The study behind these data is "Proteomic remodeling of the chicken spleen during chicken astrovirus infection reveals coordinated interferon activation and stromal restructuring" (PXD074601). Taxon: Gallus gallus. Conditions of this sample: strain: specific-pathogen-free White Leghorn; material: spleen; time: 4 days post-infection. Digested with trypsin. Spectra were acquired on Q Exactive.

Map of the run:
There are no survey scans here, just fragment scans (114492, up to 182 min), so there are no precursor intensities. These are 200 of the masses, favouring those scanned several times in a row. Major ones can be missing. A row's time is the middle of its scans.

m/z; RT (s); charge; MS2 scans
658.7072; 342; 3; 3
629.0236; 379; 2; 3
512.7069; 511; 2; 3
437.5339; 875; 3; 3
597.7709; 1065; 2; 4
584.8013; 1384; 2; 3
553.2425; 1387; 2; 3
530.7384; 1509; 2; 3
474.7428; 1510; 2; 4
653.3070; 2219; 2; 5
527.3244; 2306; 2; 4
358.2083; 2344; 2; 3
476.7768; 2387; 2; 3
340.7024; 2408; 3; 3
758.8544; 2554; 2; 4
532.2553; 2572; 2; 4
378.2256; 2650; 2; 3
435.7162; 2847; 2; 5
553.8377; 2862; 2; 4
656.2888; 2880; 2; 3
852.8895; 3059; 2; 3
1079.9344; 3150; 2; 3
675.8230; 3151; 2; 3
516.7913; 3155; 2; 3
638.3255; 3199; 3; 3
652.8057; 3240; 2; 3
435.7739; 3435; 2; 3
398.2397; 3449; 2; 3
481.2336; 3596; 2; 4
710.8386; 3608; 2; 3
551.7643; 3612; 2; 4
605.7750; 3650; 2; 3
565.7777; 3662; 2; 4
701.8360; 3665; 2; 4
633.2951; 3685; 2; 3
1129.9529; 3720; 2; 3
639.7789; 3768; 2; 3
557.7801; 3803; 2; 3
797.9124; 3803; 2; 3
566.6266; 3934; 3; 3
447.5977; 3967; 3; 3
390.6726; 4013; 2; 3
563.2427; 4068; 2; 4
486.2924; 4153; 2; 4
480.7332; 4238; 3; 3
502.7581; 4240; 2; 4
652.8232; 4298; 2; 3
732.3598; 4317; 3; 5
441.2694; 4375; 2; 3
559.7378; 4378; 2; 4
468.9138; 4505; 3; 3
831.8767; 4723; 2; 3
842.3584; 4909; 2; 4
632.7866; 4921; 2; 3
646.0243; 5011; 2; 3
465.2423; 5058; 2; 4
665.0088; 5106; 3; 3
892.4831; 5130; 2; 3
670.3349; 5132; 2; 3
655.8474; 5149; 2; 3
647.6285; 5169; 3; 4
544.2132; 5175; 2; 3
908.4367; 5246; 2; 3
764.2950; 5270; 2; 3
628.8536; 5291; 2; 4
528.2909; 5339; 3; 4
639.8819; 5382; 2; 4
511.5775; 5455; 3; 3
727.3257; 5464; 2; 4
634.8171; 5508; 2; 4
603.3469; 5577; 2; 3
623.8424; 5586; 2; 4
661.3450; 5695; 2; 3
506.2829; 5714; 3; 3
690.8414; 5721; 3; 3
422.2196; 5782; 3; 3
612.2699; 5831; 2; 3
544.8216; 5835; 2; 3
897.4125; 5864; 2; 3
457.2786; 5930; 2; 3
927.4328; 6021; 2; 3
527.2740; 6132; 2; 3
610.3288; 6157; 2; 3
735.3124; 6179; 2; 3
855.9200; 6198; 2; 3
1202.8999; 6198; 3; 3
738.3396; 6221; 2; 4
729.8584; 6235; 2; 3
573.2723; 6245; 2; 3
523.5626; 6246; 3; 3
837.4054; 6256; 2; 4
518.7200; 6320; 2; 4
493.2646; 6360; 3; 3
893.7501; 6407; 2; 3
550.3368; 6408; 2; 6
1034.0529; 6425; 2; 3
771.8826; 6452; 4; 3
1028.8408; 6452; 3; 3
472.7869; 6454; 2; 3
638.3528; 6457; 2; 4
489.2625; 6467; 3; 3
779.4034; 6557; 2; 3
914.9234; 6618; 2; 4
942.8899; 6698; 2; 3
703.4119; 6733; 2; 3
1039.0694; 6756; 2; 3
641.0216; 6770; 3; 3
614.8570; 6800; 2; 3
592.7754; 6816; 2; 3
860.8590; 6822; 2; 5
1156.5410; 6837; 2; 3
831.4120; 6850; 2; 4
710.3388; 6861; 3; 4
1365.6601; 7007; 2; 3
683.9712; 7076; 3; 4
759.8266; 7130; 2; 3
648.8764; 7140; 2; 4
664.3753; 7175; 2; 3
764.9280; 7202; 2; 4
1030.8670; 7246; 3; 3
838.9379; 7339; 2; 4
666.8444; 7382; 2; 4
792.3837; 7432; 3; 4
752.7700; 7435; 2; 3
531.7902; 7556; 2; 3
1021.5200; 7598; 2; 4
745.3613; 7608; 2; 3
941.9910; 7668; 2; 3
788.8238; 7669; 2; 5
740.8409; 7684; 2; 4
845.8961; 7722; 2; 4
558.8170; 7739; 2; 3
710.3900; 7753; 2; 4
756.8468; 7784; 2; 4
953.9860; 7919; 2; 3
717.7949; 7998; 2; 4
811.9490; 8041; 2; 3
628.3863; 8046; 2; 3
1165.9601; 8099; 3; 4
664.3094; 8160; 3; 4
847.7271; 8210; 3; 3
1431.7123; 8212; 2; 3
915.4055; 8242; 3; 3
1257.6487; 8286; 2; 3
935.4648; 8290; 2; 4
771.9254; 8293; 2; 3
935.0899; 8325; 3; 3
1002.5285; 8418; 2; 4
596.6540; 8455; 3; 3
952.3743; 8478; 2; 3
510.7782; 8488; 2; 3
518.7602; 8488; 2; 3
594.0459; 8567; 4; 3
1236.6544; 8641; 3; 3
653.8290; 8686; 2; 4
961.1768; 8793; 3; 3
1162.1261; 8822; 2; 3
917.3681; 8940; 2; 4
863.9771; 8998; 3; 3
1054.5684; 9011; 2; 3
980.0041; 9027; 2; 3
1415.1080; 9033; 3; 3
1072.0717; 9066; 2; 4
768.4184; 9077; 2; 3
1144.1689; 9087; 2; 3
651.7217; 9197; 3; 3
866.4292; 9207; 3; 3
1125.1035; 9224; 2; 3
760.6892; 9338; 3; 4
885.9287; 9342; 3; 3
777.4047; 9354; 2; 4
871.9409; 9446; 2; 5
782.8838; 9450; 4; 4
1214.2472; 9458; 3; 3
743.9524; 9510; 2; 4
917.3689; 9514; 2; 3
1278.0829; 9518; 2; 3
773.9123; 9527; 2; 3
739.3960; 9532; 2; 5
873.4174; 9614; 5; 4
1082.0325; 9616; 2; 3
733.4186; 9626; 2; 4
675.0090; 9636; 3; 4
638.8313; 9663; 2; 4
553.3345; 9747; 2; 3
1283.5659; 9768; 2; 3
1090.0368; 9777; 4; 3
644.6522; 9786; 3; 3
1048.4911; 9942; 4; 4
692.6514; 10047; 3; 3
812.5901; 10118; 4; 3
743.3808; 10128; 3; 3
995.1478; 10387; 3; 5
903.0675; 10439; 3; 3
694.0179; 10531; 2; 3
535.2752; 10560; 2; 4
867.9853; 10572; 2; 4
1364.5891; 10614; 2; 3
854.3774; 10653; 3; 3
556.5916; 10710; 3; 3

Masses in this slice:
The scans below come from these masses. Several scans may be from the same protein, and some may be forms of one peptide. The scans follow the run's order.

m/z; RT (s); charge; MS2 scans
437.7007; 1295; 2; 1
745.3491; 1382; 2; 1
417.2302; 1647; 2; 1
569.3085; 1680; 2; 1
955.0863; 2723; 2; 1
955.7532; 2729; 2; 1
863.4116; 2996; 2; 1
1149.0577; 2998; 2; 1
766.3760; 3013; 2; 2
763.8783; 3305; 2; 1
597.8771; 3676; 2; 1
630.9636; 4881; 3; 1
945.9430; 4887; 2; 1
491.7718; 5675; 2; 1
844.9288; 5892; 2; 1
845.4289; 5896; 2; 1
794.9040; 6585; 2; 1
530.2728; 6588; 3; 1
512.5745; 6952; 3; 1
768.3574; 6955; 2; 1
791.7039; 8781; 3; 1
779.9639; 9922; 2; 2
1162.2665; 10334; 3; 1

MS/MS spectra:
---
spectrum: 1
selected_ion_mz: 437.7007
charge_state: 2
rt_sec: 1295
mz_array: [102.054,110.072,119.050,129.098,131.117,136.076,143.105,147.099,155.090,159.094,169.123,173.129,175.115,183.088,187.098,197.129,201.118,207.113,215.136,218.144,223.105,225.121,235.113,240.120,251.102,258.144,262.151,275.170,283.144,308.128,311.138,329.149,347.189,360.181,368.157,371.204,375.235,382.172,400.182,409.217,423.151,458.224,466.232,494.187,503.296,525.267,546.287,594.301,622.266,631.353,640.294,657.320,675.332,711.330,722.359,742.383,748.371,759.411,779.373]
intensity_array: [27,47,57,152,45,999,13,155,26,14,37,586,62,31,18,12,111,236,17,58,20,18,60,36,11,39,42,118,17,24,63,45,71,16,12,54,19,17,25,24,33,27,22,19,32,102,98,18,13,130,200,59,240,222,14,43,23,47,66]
Top candidate: YADSYGAK (prob. 0.95)
From: Trifunctional enzyme subunit alpha, mitochondrial (HADHA, A0A8V0YB61)
Fragment assignments:
mz,ion
136.076,immonium Y
207.113,a2
258.144,y3-17
275.170,y3
423.151,internal DSYG
525.267,y5
640.294,y6
711.330,y7

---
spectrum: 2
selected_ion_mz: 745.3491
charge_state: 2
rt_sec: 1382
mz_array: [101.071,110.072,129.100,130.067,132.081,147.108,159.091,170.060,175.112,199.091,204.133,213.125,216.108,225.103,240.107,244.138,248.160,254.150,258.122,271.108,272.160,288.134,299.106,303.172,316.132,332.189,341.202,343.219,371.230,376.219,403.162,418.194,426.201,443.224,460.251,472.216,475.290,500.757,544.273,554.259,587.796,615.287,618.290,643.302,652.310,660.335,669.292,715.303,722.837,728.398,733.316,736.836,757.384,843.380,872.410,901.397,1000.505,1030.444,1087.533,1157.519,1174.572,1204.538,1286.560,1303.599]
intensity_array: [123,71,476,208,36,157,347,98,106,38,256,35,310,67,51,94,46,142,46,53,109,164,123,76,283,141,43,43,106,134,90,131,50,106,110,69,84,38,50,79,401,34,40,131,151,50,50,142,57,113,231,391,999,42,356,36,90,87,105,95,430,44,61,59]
Top candidate: WESSKDPAEQQGK (prob. 0.99)
From: Eukaryotic translation initiation factor 4 gamma 1 (EIF4G1, A0A8V0Z8Y0)
Fragment assignments:
mz,ion
101.071,immonium Q
159.091,immonium W
204.133,y2
288.134,a2
316.132,b2
332.189,y3
403.162,b3
418.194,internal SSKD
426.201,internal PAEQ
443.224,y4-17
460.251,y4
500.757,y9(2+)
544.273,y10(2+)
554.259,internal PAEQQ
587.796,y11(2+)
618.290,b5
643.302,y6-17
652.310,y12(2+)
660.335,y6
715.303,b6-18
733.316,b6
736.836,precursor-17(2+)
757.384,y7
872.410,y8
901.397,b8
1000.505,y9
1030.444,b9
1087.533,y10
1174.572,y11
1286.560,b11
1303.599,y12

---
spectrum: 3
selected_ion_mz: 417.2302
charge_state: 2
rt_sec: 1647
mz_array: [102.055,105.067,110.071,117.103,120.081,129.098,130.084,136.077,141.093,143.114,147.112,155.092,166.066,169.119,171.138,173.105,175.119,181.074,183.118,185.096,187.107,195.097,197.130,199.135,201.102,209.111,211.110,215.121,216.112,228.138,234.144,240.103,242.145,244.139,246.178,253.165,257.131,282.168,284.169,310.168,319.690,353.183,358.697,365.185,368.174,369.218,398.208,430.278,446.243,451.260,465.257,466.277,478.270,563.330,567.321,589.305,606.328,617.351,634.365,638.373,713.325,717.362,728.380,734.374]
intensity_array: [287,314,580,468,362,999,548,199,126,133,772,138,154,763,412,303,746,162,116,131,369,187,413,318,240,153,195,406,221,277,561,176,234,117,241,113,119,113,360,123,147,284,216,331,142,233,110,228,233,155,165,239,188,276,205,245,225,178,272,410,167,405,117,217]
Top candidate: VQQLMSK (prob. 0.99)
From: Eukaryotic translation initiation factor 4 gamma 1 (EIF4G1, A0A8V0Z8Y0)
Fragment assignments:
mz,ion
130.084,y1-17
147.112,y1
211.110,b2-17
228.138,b2
234.144,y2
358.697,y6-18(2+)
365.185,y3
451.260,b4-18
478.270,y4
589.305,y5-17
606.328,y5
717.362,y6-17

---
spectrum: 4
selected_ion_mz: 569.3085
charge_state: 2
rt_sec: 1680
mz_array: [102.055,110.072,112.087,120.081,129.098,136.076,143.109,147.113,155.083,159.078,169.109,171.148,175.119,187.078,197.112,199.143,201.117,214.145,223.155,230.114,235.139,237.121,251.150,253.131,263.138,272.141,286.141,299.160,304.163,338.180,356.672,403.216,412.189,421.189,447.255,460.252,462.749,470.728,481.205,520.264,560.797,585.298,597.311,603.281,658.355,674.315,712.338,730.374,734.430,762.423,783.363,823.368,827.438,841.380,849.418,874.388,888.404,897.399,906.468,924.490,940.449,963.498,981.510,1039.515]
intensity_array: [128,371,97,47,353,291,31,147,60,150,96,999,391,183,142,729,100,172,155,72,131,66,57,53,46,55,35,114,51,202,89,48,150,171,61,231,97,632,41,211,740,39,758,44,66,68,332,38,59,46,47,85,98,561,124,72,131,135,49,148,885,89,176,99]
Top candidate: RGPPGPSISGGR (prob. 0.99)
From: Eukaryotic translation initiation factor 4 gamma 1 (EIF4G1, A0A8V0Z8Y0)
Fragment assignments:
mz,ion
112.087,immonium R-17
175.119,y1
462.749,y10(2+)
560.797,precursor-17(2+)
734.430,a8
762.423,b8
827.438,y9
906.468,b10
924.490,y10
963.498,b11
981.510,y11
Probable co-eluting peptide: VVVEDHGVER/2 at m/z 569.80, with b2 199.143, y2 304.163, y4 460.252, y5 597.311, y6 712.338, y7 841.380, y8 940.449, y9 1039.515

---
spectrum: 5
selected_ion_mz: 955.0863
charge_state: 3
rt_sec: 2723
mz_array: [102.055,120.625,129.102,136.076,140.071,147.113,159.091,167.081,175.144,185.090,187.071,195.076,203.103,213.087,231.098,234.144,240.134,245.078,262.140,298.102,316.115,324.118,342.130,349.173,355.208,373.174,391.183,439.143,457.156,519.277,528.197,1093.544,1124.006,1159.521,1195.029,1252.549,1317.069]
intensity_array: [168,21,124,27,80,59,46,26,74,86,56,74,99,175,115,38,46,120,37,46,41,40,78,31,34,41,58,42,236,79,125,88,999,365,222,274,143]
Top candidate: ETEDAAPTRPQEESEETWEEKEDK (prob. 0.90)
From: Eukaryotic translation initiation factor 4 gamma 1 (EIF4G1, A0A8V0Z8Y0)
Fragment assignments:
mz,ion
102.055,a1
129.102,y1-18
147.113,y1
159.091,immonium W
187.071,internal DA
203.103,a2
213.087,b2-18
231.098,b2
240.134,internal AAP
245.078,internal ED
262.140,y2
298.102,internal EDA-18
316.115,internal EDA
342.130,b3-18
355.208,internal PTR
373.174,y3-18
391.183,y3
457.156,b4-18
519.277,y4
528.197,b5-18
1124.006,y18(2+)
1159.521,y19(2+)
1195.029,y20(2+)
1252.549,y21(2+)
1317.069,y22(2+)

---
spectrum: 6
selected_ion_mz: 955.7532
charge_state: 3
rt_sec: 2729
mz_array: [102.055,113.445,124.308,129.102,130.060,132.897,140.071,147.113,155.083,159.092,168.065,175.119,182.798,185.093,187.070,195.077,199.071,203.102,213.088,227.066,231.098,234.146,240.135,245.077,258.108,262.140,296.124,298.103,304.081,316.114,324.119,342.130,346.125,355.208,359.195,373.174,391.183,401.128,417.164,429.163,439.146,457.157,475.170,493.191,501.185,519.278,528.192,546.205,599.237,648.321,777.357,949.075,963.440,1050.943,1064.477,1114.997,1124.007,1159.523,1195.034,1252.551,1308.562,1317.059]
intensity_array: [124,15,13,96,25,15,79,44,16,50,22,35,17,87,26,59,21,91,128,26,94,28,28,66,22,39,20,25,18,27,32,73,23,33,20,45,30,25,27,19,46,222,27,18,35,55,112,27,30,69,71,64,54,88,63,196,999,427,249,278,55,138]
Top candidate: ETEDAAPTRPQEESEETWEEKEDK selected as M+2 (prob. 0.99)
From: Eukaryotic translation initiation factor 4 gamma 1 (EIF4G1, A0A8V0Z8Y0)
Fragment assignments:
mz,ion
102.055,a1
129.102,y1-18
147.113,y1
159.092,immonium W
187.070,internal DA
203.102,a2
213.088,b2-18
227.066,internal ED-18
231.098,b2
240.135,internal AAP
245.077,internal ED
258.108,internal QE
262.140,y2
298.103,internal EDA-18
316.114,internal EDA
342.130,b3-18
346.125,internal TED
355.208,internal PTR
373.174,y3-18
391.183,y3
417.164,internal TEDA
457.157,b4-18
475.170,b4
519.278,y4
528.192,b5-18
546.205,b5
599.237,b6-18
648.321,y5
777.357,y6
949.075,precursor-18(3+)
963.440,y7
1064.477,y8
1114.997,y18-18(2+)
1124.007,y18(2+)
1159.523,y19(2+)
1195.034,y20(2+)
1252.551,y21(2+)
1308.562,b12-17
1317.059,y22(2+)

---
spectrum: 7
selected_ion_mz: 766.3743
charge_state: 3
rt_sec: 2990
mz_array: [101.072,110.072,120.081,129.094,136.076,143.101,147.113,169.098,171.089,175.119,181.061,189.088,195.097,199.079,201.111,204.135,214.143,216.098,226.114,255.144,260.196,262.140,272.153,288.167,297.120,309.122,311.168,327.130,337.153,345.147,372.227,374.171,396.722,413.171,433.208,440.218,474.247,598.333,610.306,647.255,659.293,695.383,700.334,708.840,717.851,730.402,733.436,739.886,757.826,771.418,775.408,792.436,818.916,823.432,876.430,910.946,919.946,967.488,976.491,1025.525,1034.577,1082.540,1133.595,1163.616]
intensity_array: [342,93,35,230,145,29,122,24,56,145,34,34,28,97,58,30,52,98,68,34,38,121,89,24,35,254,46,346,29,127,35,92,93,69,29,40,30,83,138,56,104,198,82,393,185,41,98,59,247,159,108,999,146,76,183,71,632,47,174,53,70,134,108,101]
Top candidate: ESQISDSASEVENKPPPSAPAR selected as M+1 (prob. 0.99)
From: Eukaryotic translation initiation factor 4 gamma 1 (EIF4G1, A0A8V0Z8Y0)
Fragment assignments:
mz,ion
101.072,immonium Q
169.098,internal AP
175.119,y1
189.088,a2
216.098,internal SQ
327.130,b3-18
396.722,y8(2+)
440.218,b4-18
598.333,y6
695.383,y7
739.886,y14(2+)
775.408,y15(2+)
792.436,y8
818.916,y16(2+)
876.430,y17(2+)
910.946,y18-18(2+)
919.946,y18(2+)
967.488,y19-18(2+)
976.491,y19(2+)
1034.577,y10
1163.616,y11

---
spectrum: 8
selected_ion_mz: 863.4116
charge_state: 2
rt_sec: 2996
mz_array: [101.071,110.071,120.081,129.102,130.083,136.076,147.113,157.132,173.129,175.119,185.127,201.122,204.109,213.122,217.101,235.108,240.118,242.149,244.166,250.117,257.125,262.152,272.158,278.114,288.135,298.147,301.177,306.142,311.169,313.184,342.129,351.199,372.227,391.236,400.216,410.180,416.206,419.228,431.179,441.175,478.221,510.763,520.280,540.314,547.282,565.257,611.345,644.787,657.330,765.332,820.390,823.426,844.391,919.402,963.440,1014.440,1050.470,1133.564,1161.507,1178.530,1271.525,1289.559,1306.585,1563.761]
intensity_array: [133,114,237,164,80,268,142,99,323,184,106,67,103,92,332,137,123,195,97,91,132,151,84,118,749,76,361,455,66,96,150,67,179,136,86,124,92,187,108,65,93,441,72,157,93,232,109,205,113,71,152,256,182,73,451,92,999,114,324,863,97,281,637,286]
Top candidate: FSALQQSTPAESSESR selected as M+1 (prob. 0.99)
From: Eukaryotic translation initiation factor 4 gamma 1 (EIF4G1, A0A8V0Z8Y0)
Fragment assignments:
mz,ion
101.071,immonium Q
120.081,immonium F
157.132,internal AL-28
175.119,y1
185.127,internal AL
217.101,b2-18
235.108,b2
242.149,internal LQ
257.125,internal QQ
262.152,y2
272.158,internal SAL
288.135,b3-18
306.142,b3
313.184,internal ALQ
391.236,a4
400.216,internal SALQ
419.228,b4
478.221,y4
547.282,b5
565.257,y5
644.787,y12-18(2+)
657.330,b6-18
765.332,y7
844.391,y8-18
963.440,y9
1050.470,y10
1161.507,y11-17
1178.530,y11
1289.559,y12-17
1306.585,y12

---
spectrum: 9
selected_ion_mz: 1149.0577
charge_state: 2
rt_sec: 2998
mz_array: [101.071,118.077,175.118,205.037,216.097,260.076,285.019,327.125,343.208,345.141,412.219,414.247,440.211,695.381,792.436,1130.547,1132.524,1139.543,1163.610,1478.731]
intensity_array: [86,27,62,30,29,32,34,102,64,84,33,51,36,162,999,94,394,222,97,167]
Top candidate: ESQISDSASEVENKPPPSAPAR selected as M+1 (prob. 0.90)
From: Eukaryotic translation initiation factor 4 gamma 1 (EIF4G1, A0A8V0Z8Y0)
Fragment assignments:
mz,ion
101.071,immonium Q
175.118,y1
216.097,internal SQ
327.125,b3-18
343.208,y3
345.141,b3
414.247,y4
440.211,b4-18
695.381,y7
792.436,y8
1139.543,precursor-18(2+)
1163.610,y11
1478.731,y14

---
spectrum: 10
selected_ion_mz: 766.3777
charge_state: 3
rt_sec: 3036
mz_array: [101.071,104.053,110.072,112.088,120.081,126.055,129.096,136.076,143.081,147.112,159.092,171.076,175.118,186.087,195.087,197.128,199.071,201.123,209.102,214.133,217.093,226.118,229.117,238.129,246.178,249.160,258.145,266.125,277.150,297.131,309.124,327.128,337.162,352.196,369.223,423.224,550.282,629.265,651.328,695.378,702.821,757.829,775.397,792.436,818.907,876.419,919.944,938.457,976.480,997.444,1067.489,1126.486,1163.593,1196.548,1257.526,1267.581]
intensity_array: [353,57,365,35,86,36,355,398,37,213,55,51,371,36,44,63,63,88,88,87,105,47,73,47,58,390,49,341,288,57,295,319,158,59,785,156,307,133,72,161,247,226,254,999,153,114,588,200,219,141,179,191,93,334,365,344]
Top candidate: ESQISDSASEVENKPPPSAPAR selected as M+1 (prob. 0.90)
From: Eukaryotic translation initiation factor 4 gamma 1 (EIF4G1, A0A8V0Z8Y0)
Fragment assignments:
mz,ion
101.071,immonium Q
112.088,immonium R-17
175.118,y1
199.071,b2-18
327.128,b3-18
651.328,y19(3+)
695.378,y7
775.397,y15(2+)
792.436,y8
818.907,y16(2+)
876.419,y17(2+)
919.944,y18(2+)
976.480,y19(2+)
1163.593,y11

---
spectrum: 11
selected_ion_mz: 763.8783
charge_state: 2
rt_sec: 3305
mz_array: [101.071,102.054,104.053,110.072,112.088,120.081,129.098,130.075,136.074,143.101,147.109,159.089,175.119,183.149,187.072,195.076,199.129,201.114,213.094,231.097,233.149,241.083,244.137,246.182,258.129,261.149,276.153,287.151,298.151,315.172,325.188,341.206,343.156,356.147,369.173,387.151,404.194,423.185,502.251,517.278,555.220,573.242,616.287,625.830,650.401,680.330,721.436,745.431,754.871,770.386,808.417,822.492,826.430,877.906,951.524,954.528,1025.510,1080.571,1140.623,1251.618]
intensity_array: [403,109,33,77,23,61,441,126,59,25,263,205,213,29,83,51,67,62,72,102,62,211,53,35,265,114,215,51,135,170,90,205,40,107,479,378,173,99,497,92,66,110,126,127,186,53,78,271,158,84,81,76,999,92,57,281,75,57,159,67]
Top candidate: EEQWKPLNPEEK (prob. 0.99)
From: Eukaryotic translation initiation factor 4 gamma 1 (EIF4G1, A0A8V0Z8Y0)
Fragment assignments:
mz,ion
101.071,immonium Q
102.054,a1
159.089,immonium W
231.097,a2
241.083,b2-18
276.153,y2
325.188,internal PLN
356.147,internal PEE
387.151,b3
502.251,y4
555.220,b4-18
616.287,y5
625.830,y10-18(2+)
680.330,internal PLNPEE
754.871,precursor-18(2+)
808.417,y7-18
826.430,y7
954.528,y8
1025.510,b8
1140.623,y9
1251.618,b10

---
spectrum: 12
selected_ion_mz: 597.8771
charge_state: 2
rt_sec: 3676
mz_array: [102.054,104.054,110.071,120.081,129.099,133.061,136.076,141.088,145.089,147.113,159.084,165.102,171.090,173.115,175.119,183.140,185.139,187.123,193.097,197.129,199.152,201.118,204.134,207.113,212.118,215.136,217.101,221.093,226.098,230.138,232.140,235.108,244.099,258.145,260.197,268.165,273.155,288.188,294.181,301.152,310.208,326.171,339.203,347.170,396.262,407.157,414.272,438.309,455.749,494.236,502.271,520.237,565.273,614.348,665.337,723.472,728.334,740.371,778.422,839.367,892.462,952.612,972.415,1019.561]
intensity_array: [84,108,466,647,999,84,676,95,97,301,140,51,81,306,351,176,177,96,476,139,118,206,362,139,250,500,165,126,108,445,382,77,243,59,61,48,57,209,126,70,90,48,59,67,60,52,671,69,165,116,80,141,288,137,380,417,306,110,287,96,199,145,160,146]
Top candidate: EITKPLVPLGK (prob. 0.99)
From: Eukaryotic translation initiation factor 4 gamma 1 (EIF4G1, A0A8V0Z8Y0)
Fragment assignments:
mz,ion
102.054,a1
147.113,y1
204.134,y2
215.136,a2
326.171,b3-18
396.262,y4-18
414.272,y4
723.472,y7
952.612,y9
Probable co-eluting peptide: ATGALLYNAAAR/2 at m/z 596.33, with y1 175.119, b4 301.152, y5 502.271, y6 665.337, y7 778.422, y10 1019.561

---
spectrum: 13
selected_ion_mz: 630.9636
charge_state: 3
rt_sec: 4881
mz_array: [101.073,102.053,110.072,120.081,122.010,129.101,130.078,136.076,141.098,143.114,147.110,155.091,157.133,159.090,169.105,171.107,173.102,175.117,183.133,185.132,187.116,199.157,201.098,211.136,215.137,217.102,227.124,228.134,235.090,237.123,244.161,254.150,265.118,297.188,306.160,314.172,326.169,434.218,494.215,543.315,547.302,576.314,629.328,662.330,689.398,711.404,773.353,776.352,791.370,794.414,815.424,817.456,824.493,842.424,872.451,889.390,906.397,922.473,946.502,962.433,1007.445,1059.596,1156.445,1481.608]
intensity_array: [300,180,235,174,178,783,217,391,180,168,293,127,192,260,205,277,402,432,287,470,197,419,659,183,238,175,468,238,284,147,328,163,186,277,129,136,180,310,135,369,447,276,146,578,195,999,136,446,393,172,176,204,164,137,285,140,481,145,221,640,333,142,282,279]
Top candidate: LPAKPEVC(mmts)TDEDIQMR (prob. 0.99)
From: Trifunctional enzyme subunit alpha, mitochondrial (HADHA, A0A8V0YB61)
Fragment assignments:
mz,ion
102.053,immonium E
175.117,y1
306.160,y2
326.169,internal PEV
434.218,y3
547.302,y4
662.330,y5
791.370,y6
906.397,y7
1007.445,y8
1156.445,y9
1481.608,y12

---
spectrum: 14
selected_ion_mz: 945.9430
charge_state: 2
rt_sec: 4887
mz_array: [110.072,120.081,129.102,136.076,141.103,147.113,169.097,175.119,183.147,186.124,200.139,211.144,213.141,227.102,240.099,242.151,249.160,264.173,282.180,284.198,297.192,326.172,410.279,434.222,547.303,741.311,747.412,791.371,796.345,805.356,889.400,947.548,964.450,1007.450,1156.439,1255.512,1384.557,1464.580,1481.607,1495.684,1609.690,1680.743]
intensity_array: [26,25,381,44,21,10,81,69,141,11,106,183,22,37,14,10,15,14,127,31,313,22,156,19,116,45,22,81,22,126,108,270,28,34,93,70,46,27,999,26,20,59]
The same neutral mass as scan 13, in a different charge state and at about the same time. The peaks in common include scan 13's y1, y3, y4, y6, y8, y9 and y12.
Top candidate: LPAKPEVC(mmts)TDEDIQMR (prob. 0.99)
From: Trifunctional enzyme subunit alpha, mitochondrial (HADHA, A0A8V0YB61)
Fragment assignments:
mz,ion
141.103,internal PA-28
169.097,internal PA
175.119,y1
183.147,a2
200.139,internal AK
211.144,b2
227.102,internal PE
242.151,internal IQ
264.173,b3-18
282.180,b3
297.192,internal PAK
326.172,internal PEV
410.279,b4
434.222,y3
547.303,y4
741.311,y12(2+)
791.371,y6
796.345,y13-18(2+)
805.356,y13(2+)
889.400,y15(2+)
1007.450,y8
1156.439,y9
1255.512,y10
1384.557,y11
1464.580,y12-17
1481.607,y12
1609.690,y13
1680.743,y14

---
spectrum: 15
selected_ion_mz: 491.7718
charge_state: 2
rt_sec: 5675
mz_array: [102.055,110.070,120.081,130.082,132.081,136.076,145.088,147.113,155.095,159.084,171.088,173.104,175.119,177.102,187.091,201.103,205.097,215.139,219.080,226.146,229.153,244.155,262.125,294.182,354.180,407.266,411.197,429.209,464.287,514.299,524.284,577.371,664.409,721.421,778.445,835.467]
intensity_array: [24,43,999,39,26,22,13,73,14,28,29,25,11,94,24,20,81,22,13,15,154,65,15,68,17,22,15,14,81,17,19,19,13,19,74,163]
Top candidate: FGGGSIGLFK (prob. 0.99)
From: Trifunctional enzyme subunit alpha, mitochondrial (HADHA, A0A8V0YB61)
Fragment assignments:
mz,ion
120.081,immonium F
147.113,y1
177.102,a2
205.097,b2
294.182,y2
407.266,y3
464.287,y4
577.371,y5
664.409,y6
721.421,y7
778.445,y8
835.467,y9

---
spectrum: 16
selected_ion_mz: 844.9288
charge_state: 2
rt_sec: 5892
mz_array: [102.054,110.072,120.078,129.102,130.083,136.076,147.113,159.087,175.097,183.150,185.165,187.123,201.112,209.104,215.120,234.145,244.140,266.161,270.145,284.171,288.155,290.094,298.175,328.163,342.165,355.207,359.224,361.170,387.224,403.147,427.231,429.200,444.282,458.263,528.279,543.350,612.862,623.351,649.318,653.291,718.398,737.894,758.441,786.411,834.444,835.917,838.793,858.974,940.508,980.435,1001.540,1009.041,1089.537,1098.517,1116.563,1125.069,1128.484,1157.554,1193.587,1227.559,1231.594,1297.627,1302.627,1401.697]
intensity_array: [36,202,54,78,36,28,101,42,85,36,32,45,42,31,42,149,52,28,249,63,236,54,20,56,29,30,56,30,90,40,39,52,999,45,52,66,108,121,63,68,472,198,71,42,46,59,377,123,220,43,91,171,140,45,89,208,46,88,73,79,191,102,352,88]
Top candidate: SSLVADDGWNTVPISK (prob. 0.99)
From: Eukaryotic translation initiation factor 4 gamma 1 (EIF4G1, A0A8V0Z8Y0)
Fragment assignments:
mz,ion
129.102,y1-18
147.113,y1
234.145,y2
270.145,b3-18
288.155,b3
298.175,internal TVP
387.224,b4
444.282,y4
458.263,b5
543.350,y5
758.441,y7
835.917,precursor-18(2+)
1001.540,y9
1116.563,y10
1227.559,b12-18
1231.594,y11
1302.627,y12
1401.697,y13

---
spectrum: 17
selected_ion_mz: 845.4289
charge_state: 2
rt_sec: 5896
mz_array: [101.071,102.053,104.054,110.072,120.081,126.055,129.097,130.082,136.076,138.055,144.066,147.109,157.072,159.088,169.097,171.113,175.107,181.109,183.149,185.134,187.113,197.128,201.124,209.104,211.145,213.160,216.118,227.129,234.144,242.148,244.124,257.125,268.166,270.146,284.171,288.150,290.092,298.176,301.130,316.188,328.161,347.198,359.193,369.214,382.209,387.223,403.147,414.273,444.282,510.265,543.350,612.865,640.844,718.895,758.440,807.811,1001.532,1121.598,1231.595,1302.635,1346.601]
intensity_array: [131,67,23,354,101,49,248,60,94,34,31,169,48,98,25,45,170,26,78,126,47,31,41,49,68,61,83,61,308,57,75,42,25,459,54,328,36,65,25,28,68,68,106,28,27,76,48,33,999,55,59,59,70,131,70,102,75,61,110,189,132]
Top candidate: SSLVADDGWNTVPISK selected as M+1 (prob. 0.99)
From: Eukaryotic translation initiation factor 4 gamma 1 (EIF4G1, A0A8V0Z8Y0)
Fragment assignments:
mz,ion
171.113,internal VA
183.149,internal PI-28
197.128,internal VP
201.124,internal SL
211.145,internal PI
213.160,internal LV
234.144,y2
270.146,b3-18
298.176,internal TVP
301.130,internal WN
369.214,b4-18
387.223,b4
444.282,y4
543.350,y5
758.440,y7
1001.532,y9
1231.595,y11
1302.635,y12

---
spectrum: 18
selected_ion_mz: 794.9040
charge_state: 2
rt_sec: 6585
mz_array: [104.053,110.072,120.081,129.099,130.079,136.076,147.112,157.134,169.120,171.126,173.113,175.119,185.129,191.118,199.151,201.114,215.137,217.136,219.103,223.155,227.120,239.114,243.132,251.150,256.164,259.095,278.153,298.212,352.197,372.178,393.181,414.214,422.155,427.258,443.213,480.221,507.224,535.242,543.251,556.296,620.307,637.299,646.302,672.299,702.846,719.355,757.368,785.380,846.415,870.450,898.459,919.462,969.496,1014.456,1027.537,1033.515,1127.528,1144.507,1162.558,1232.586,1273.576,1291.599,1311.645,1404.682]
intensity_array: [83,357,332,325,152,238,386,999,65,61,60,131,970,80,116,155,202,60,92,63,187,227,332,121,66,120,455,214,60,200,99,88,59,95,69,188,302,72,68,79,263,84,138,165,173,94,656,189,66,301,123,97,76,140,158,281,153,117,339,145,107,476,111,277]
Top candidate: AIIEEYLHINDMK (prob. 0.99)
From: Eukaryotic translation initiation factor 4 gamma 1 (EIF4G1, A0A8V0Z8Y0)
Fragment assignments:
mz,ion
104.053,immonium M
110.072,immonium H
136.076,immonium Y
147.112,y1
157.134,a2
185.129,b2
215.137,internal IE-28
223.155,internal LH-28
243.132,internal IE
251.150,internal LH
278.153,y2
298.212,b3
372.178,internal IEE
393.181,y3
414.214,internal YLH
422.155,internal EEY
427.258,b4
480.221,internal HIND
507.224,y4
535.242,internal IEEY
556.296,b5
620.307,y5
637.299,y10-18(2+)
646.302,y10(2+)
702.846,y11(2+)
719.355,b6
757.368,y6
870.450,y7
969.496,b8
1033.515,y8
1162.558,y9
1273.576,y10-18
1291.599,y10
1311.645,b11
1404.682,y11

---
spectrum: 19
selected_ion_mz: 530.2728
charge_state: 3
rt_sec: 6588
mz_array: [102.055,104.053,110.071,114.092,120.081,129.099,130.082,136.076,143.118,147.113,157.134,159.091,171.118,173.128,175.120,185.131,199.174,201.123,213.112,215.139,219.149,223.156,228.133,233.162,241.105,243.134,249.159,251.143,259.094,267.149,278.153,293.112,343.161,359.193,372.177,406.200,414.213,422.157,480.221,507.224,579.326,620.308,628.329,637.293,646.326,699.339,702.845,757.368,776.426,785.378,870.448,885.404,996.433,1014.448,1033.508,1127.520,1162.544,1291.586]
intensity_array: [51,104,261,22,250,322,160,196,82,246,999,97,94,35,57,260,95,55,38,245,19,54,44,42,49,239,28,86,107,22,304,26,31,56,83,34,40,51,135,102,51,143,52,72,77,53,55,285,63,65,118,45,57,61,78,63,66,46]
Same neutral mass as scan 18, at another charge and at about the same time. The peaks in common include scan 18's y4, y5, y6, y7, y8, y9, y10 and y11(2+).
Top candidate: AIIEEYLHINDMK (prob. 0.99)
From: Eukaryotic translation initiation factor 4 gamma 1 (EIF4G1, A0A8V0Z8Y0)
Fragment assignments:
mz,ion
102.055,immonium E
104.053,immonium M
110.071,immonium H
136.076,immonium Y
147.113,y1
157.134,a2
185.131,b2
215.139,internal IE-28
228.133,internal IN
243.134,internal IE
259.094,internal EE
278.153,y2
293.112,internal EY
343.161,internal IND
372.177,internal IEE
406.200,internal EYL
414.213,internal YLH
422.157,internal EEY
480.221,internal HIND
507.224,y4
620.308,y5
637.293,y10-18(2+)
702.845,y11(2+)
757.368,y6
870.448,y7
1033.508,y8
1162.544,y9
1291.586,y10

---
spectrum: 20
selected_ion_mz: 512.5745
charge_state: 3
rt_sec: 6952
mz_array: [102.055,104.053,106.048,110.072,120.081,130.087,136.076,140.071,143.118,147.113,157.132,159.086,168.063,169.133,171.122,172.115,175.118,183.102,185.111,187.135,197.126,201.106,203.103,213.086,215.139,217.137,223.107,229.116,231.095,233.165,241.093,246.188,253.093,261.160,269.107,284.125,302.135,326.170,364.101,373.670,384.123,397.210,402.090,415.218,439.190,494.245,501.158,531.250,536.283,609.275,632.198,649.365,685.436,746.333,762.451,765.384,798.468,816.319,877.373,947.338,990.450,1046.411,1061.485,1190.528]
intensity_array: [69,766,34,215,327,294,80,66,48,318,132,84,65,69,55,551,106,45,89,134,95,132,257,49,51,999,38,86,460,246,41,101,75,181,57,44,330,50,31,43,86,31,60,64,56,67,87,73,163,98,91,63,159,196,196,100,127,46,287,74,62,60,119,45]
Top candidate: MLTEAIMHDC(mmts)VVK (prob. 0.99)
From: Eukaryotic translation initiation factor 4 gamma 1 (EIF4G1, A0A8V0Z8Y0)
Fragment assignments:
mz,ion
102.055,immonium E
104.053,immonium M
110.072,immonium H
130.087,y1-17
147.113,y1
217.137,a2
284.125,internal TEA-18
302.135,internal TEA
364.101,internal DC(mmts)V
373.670,y6(2+)
402.090,internal HDC(mmts)
415.218,internal LTEA
439.190,y7(2+)
494.245,y4
501.158,internal HDC(mmts)V
531.250,y9(2+)
609.275,y5
746.333,y6
877.373,y7
990.450,y8
1061.485,y9
1190.528,y10

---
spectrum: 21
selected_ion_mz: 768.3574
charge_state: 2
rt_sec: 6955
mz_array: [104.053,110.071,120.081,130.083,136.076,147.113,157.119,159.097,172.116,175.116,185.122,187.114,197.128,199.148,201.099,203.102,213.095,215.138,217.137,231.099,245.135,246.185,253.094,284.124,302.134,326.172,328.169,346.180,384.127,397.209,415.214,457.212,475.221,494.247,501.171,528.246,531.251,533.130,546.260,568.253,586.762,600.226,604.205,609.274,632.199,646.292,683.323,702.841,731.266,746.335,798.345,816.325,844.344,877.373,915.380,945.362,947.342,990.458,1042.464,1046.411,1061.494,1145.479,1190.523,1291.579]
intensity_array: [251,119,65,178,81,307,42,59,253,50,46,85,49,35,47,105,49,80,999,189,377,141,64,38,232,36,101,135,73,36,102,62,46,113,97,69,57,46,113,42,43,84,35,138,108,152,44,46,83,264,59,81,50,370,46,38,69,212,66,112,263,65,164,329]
Same neutral mass as scan 20, at another charge and at about the same time. The peaks in common include that scan's y4, y5, y6, y7, y8, y9, y9(2+) and y10.
Top candidate: MLTEAIMHDC(mmts)VVK (prob. 0.99)
From: Eukaryotic translation initiation factor 4 gamma 1 (EIF4G1, A0A8V0Z8Y0)
Fragment assignments:
mz,ion
104.053,immonium M
110.071,immonium H
147.113,y1
197.128,internal LT-18
203.102,internal TE-28
215.138,internal LT
217.137,a2
231.099,internal TE
245.135,b2
246.185,y2
253.094,internal HD
284.124,internal TEA-18
302.134,internal TEA
328.169,b3-18
346.180,b3
457.212,b4-18
475.221,b4
494.247,y4
528.246,b5-18
531.251,y9(2+)
533.130,internal MHDC(mmts)
546.260,b5
586.762,y10-18(2+)
609.274,y5
646.292,y11(2+)
702.841,y12(2+)
746.335,y6
877.373,y7
990.458,y8
1042.464,b9
1061.494,y9
1190.523,y10
1291.579,y11

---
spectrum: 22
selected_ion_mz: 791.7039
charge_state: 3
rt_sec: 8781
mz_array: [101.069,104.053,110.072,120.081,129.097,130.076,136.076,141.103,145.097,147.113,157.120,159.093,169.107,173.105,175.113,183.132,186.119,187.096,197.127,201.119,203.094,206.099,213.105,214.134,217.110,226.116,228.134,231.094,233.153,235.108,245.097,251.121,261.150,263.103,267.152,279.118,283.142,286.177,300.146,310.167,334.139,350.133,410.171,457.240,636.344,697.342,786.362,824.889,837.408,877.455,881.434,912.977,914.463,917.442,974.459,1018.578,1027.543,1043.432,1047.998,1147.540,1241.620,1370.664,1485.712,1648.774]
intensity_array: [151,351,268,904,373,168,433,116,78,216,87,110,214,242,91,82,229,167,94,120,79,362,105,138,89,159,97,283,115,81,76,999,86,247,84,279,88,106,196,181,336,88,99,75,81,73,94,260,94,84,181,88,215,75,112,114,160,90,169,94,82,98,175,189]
Top candidate: MFFDALYDEDVIKEEAFYK (prob. 0.99)
From: Eukaryotic translation initiation factor 4 gamma 1 (EIF4G1, A0A8V0Z8Y0)
Fragment assignments:
mz,ion
104.053,immonium M
120.081,immonium F
136.076,immonium Y
147.113,y1
235.108,internal FD-28
251.121,a2
263.103,internal FD
279.118,b2
334.139,internal FDA
410.171,internal FFD
457.240,y3
786.362,y6
824.889,y13(2+)
881.434,y14(2+)
914.463,y7
974.459,y16(2+)
1027.543,y8
1047.998,y17(2+)
1241.620,y10
1370.664,y11
1485.712,y12
1648.774,y13

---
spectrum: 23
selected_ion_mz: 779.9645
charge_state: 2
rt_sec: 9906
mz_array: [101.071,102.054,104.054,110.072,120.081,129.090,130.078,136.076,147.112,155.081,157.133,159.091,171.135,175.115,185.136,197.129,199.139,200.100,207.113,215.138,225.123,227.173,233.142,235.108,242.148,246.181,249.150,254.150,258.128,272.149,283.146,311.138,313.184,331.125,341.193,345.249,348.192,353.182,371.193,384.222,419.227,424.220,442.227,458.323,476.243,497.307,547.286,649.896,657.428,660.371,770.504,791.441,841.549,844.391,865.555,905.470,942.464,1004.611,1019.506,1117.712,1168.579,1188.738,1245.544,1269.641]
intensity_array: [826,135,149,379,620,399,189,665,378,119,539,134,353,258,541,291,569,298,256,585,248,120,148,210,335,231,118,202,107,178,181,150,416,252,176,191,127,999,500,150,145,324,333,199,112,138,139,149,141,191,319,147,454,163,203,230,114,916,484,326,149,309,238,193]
Top candidate: ELQALYALQALVVK (prob. 0.99)
From: Eukaryotic translation initiation factor 4 gamma 1 (EIF4G1, A0A8V0Z8Y0)
Fragment assignments:
mz,ion
101.071,immonium Q
102.054,a1
136.076,immonium Y
147.112,y1
215.138,a2
225.123,b2-18
246.181,y2
313.184,internal LQA
345.249,y3
348.192,internal ALY
353.182,b3-18
371.193,b3
384.222,internal ALQA
419.227,internal ALYA
424.220,b4-18
442.227,b4
657.428,y6
770.504,y7
841.549,y8
1004.611,y9
1117.712,y10
1188.738,y11

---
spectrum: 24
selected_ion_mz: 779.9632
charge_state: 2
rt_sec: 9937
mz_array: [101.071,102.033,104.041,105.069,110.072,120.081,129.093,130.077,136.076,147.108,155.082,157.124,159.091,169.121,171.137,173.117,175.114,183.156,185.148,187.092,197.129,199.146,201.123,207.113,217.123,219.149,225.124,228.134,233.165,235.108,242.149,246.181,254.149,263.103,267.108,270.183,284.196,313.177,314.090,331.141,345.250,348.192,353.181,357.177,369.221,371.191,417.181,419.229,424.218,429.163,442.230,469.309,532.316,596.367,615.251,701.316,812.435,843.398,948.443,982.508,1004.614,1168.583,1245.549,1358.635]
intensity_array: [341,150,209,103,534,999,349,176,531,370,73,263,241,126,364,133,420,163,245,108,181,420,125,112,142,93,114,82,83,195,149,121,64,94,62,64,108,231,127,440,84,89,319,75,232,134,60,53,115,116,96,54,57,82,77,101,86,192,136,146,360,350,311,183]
Same precursor as scan 23. Shared peaks include scan 23's b3, b4, y2, y3 and y9.
Top candidate: ELQALYALQALVVK (prob. 0.90)
From: Eukaryotic translation initiation factor 4 gamma 1 (EIF4G1, A0A8V0Z8Y0)
Fragment assignments:
mz,ion
101.071,immonium Q
136.076,immonium Y
225.124,b2-18
246.181,y2
345.250,y3
353.181,b3-18
371.191,b3
424.218,b4-18
442.230,b4
1004.614,y9

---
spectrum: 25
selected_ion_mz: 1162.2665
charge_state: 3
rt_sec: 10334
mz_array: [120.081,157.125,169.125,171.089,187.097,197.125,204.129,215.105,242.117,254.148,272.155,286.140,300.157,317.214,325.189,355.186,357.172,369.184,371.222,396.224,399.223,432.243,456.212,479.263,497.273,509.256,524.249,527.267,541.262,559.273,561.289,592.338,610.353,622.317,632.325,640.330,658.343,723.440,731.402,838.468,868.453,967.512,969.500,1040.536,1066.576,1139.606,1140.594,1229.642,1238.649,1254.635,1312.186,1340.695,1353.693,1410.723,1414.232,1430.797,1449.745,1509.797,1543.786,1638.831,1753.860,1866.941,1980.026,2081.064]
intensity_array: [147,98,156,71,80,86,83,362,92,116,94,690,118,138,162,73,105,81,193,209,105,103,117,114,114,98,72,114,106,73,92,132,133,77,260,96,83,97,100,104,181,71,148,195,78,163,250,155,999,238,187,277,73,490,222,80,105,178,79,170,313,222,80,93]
Top candidate: VDAISTAFGFPVGAATLIDEVGVDVATHVAEDLGK (prob. 0.99)
From: Trifunctional enzyme subunit alpha, mitochondrial (HADHA, A0A8V0YB61)
Fragment assignments:
mz,ion
120.081,immonium F
215.105,b2
254.148,internal PVG
286.140,b3
300.157,internal DAI
317.214,y3
325.189,internal PVGA
396.224,internal PVGAA
399.223,b4
432.243,y4
497.273,internal PVGAAT
561.289,y5
632.325,y6
640.330,b7-18
658.343,b7
868.453,y8
969.500,y9
1040.536,y10
1139.606,y11
1140.594,y23(2+)
1229.642,y25-18(2+)
1238.649,y25(2+)
1254.635,y12
1312.186,y26(2+)
1340.695,y27(2+)
1353.693,y13
1410.723,y14
1414.232,y28(2+)
1449.745,y29(2+)
1509.797,y15
1543.786,y31(2+)
1638.831,y16
1753.860,y17
1866.941,y18
1980.026,y19
2081.064,y20

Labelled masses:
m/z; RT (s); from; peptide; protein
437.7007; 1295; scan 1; YADSYGAK; HADHA
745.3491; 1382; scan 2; WESSKDPAEQQGK; EIF4G1
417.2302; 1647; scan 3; VQQLMSK; EIF4G1
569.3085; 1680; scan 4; RGPPGPSISGGR; EIF4G1
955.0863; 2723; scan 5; ETEDAAPTRPQEESEETWEEKEDK; EIF4G1
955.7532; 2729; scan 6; ETEDAAPTRPQEESEETWEEKEDK selected as M+2; EIF4G1
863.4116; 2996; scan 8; FSALQQSTPAESSESR selected as M+1; EIF4G1
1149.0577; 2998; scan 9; ESQISDSASEVENKPPPSAPAR selected as M+1; EIF4G1
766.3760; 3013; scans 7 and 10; ESQISDSASEVENKPPPSAPAR selected as M+1; EIF4G1
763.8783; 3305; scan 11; EEQWKPLNPEEK; EIF4G1
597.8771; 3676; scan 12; EITKPLVPLGK; EIF4G1
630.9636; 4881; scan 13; LPAKPEVC(mmts)TDEDIQMR; HADHA
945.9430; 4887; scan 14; LPAKPEVC(mmts)TDEDIQMR; HADHA
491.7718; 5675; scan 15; FGGGSIGLFK; HADHA
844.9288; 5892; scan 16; SSLVADDGWNTVPISK; EIF4G1
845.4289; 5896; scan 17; SSLVADDGWNTVPISK selected as M+1; EIF4G1
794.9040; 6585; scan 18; AIIEEYLHINDMK; EIF4G1
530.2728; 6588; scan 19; AIIEEYLHINDMK; EIF4G1
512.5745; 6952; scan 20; MLTEAIMHDC(mmts)VVK; EIF4G1
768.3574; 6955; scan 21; MLTEAIMHDC(mmts)VVK; EIF4G1
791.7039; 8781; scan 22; MFFDALYDEDVIKEEAFYK; EIF4G1
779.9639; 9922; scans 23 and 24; ELQALYALQALVVK; EIF4G1
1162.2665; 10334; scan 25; VDAISTAFGFPVGAATLIDEVGVDVATHVAEDLGK; HADHA

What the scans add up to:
- Scans 1, 13, 14, 15 and 25: 4 peptides of Trifunctional enzyme subunit alpha, mitochondrial (HADHA, A0A8V0YB61). These scans cover residues 604-638, 644-653, 694-709 and 753-760 of its 796 residues.
- Scans 2, 3, 4, 5, 6, 7, 8, 9, 10, 11, 12, 16, 17, 18, 19, 20, 21, 22, 23 and 24: 13 peptides of Eukaryotic translation initiation factor 4 gamma 1 (EIF4G1, A0A8V0Z8Y0). These scans cover residues 590-635, 652-663, 953-965, 1063-1069, 1073-1100, 1164-1179, 1296-1308, 1409-1419, 1569-1582 and 1592-1623 of its 1647 residues.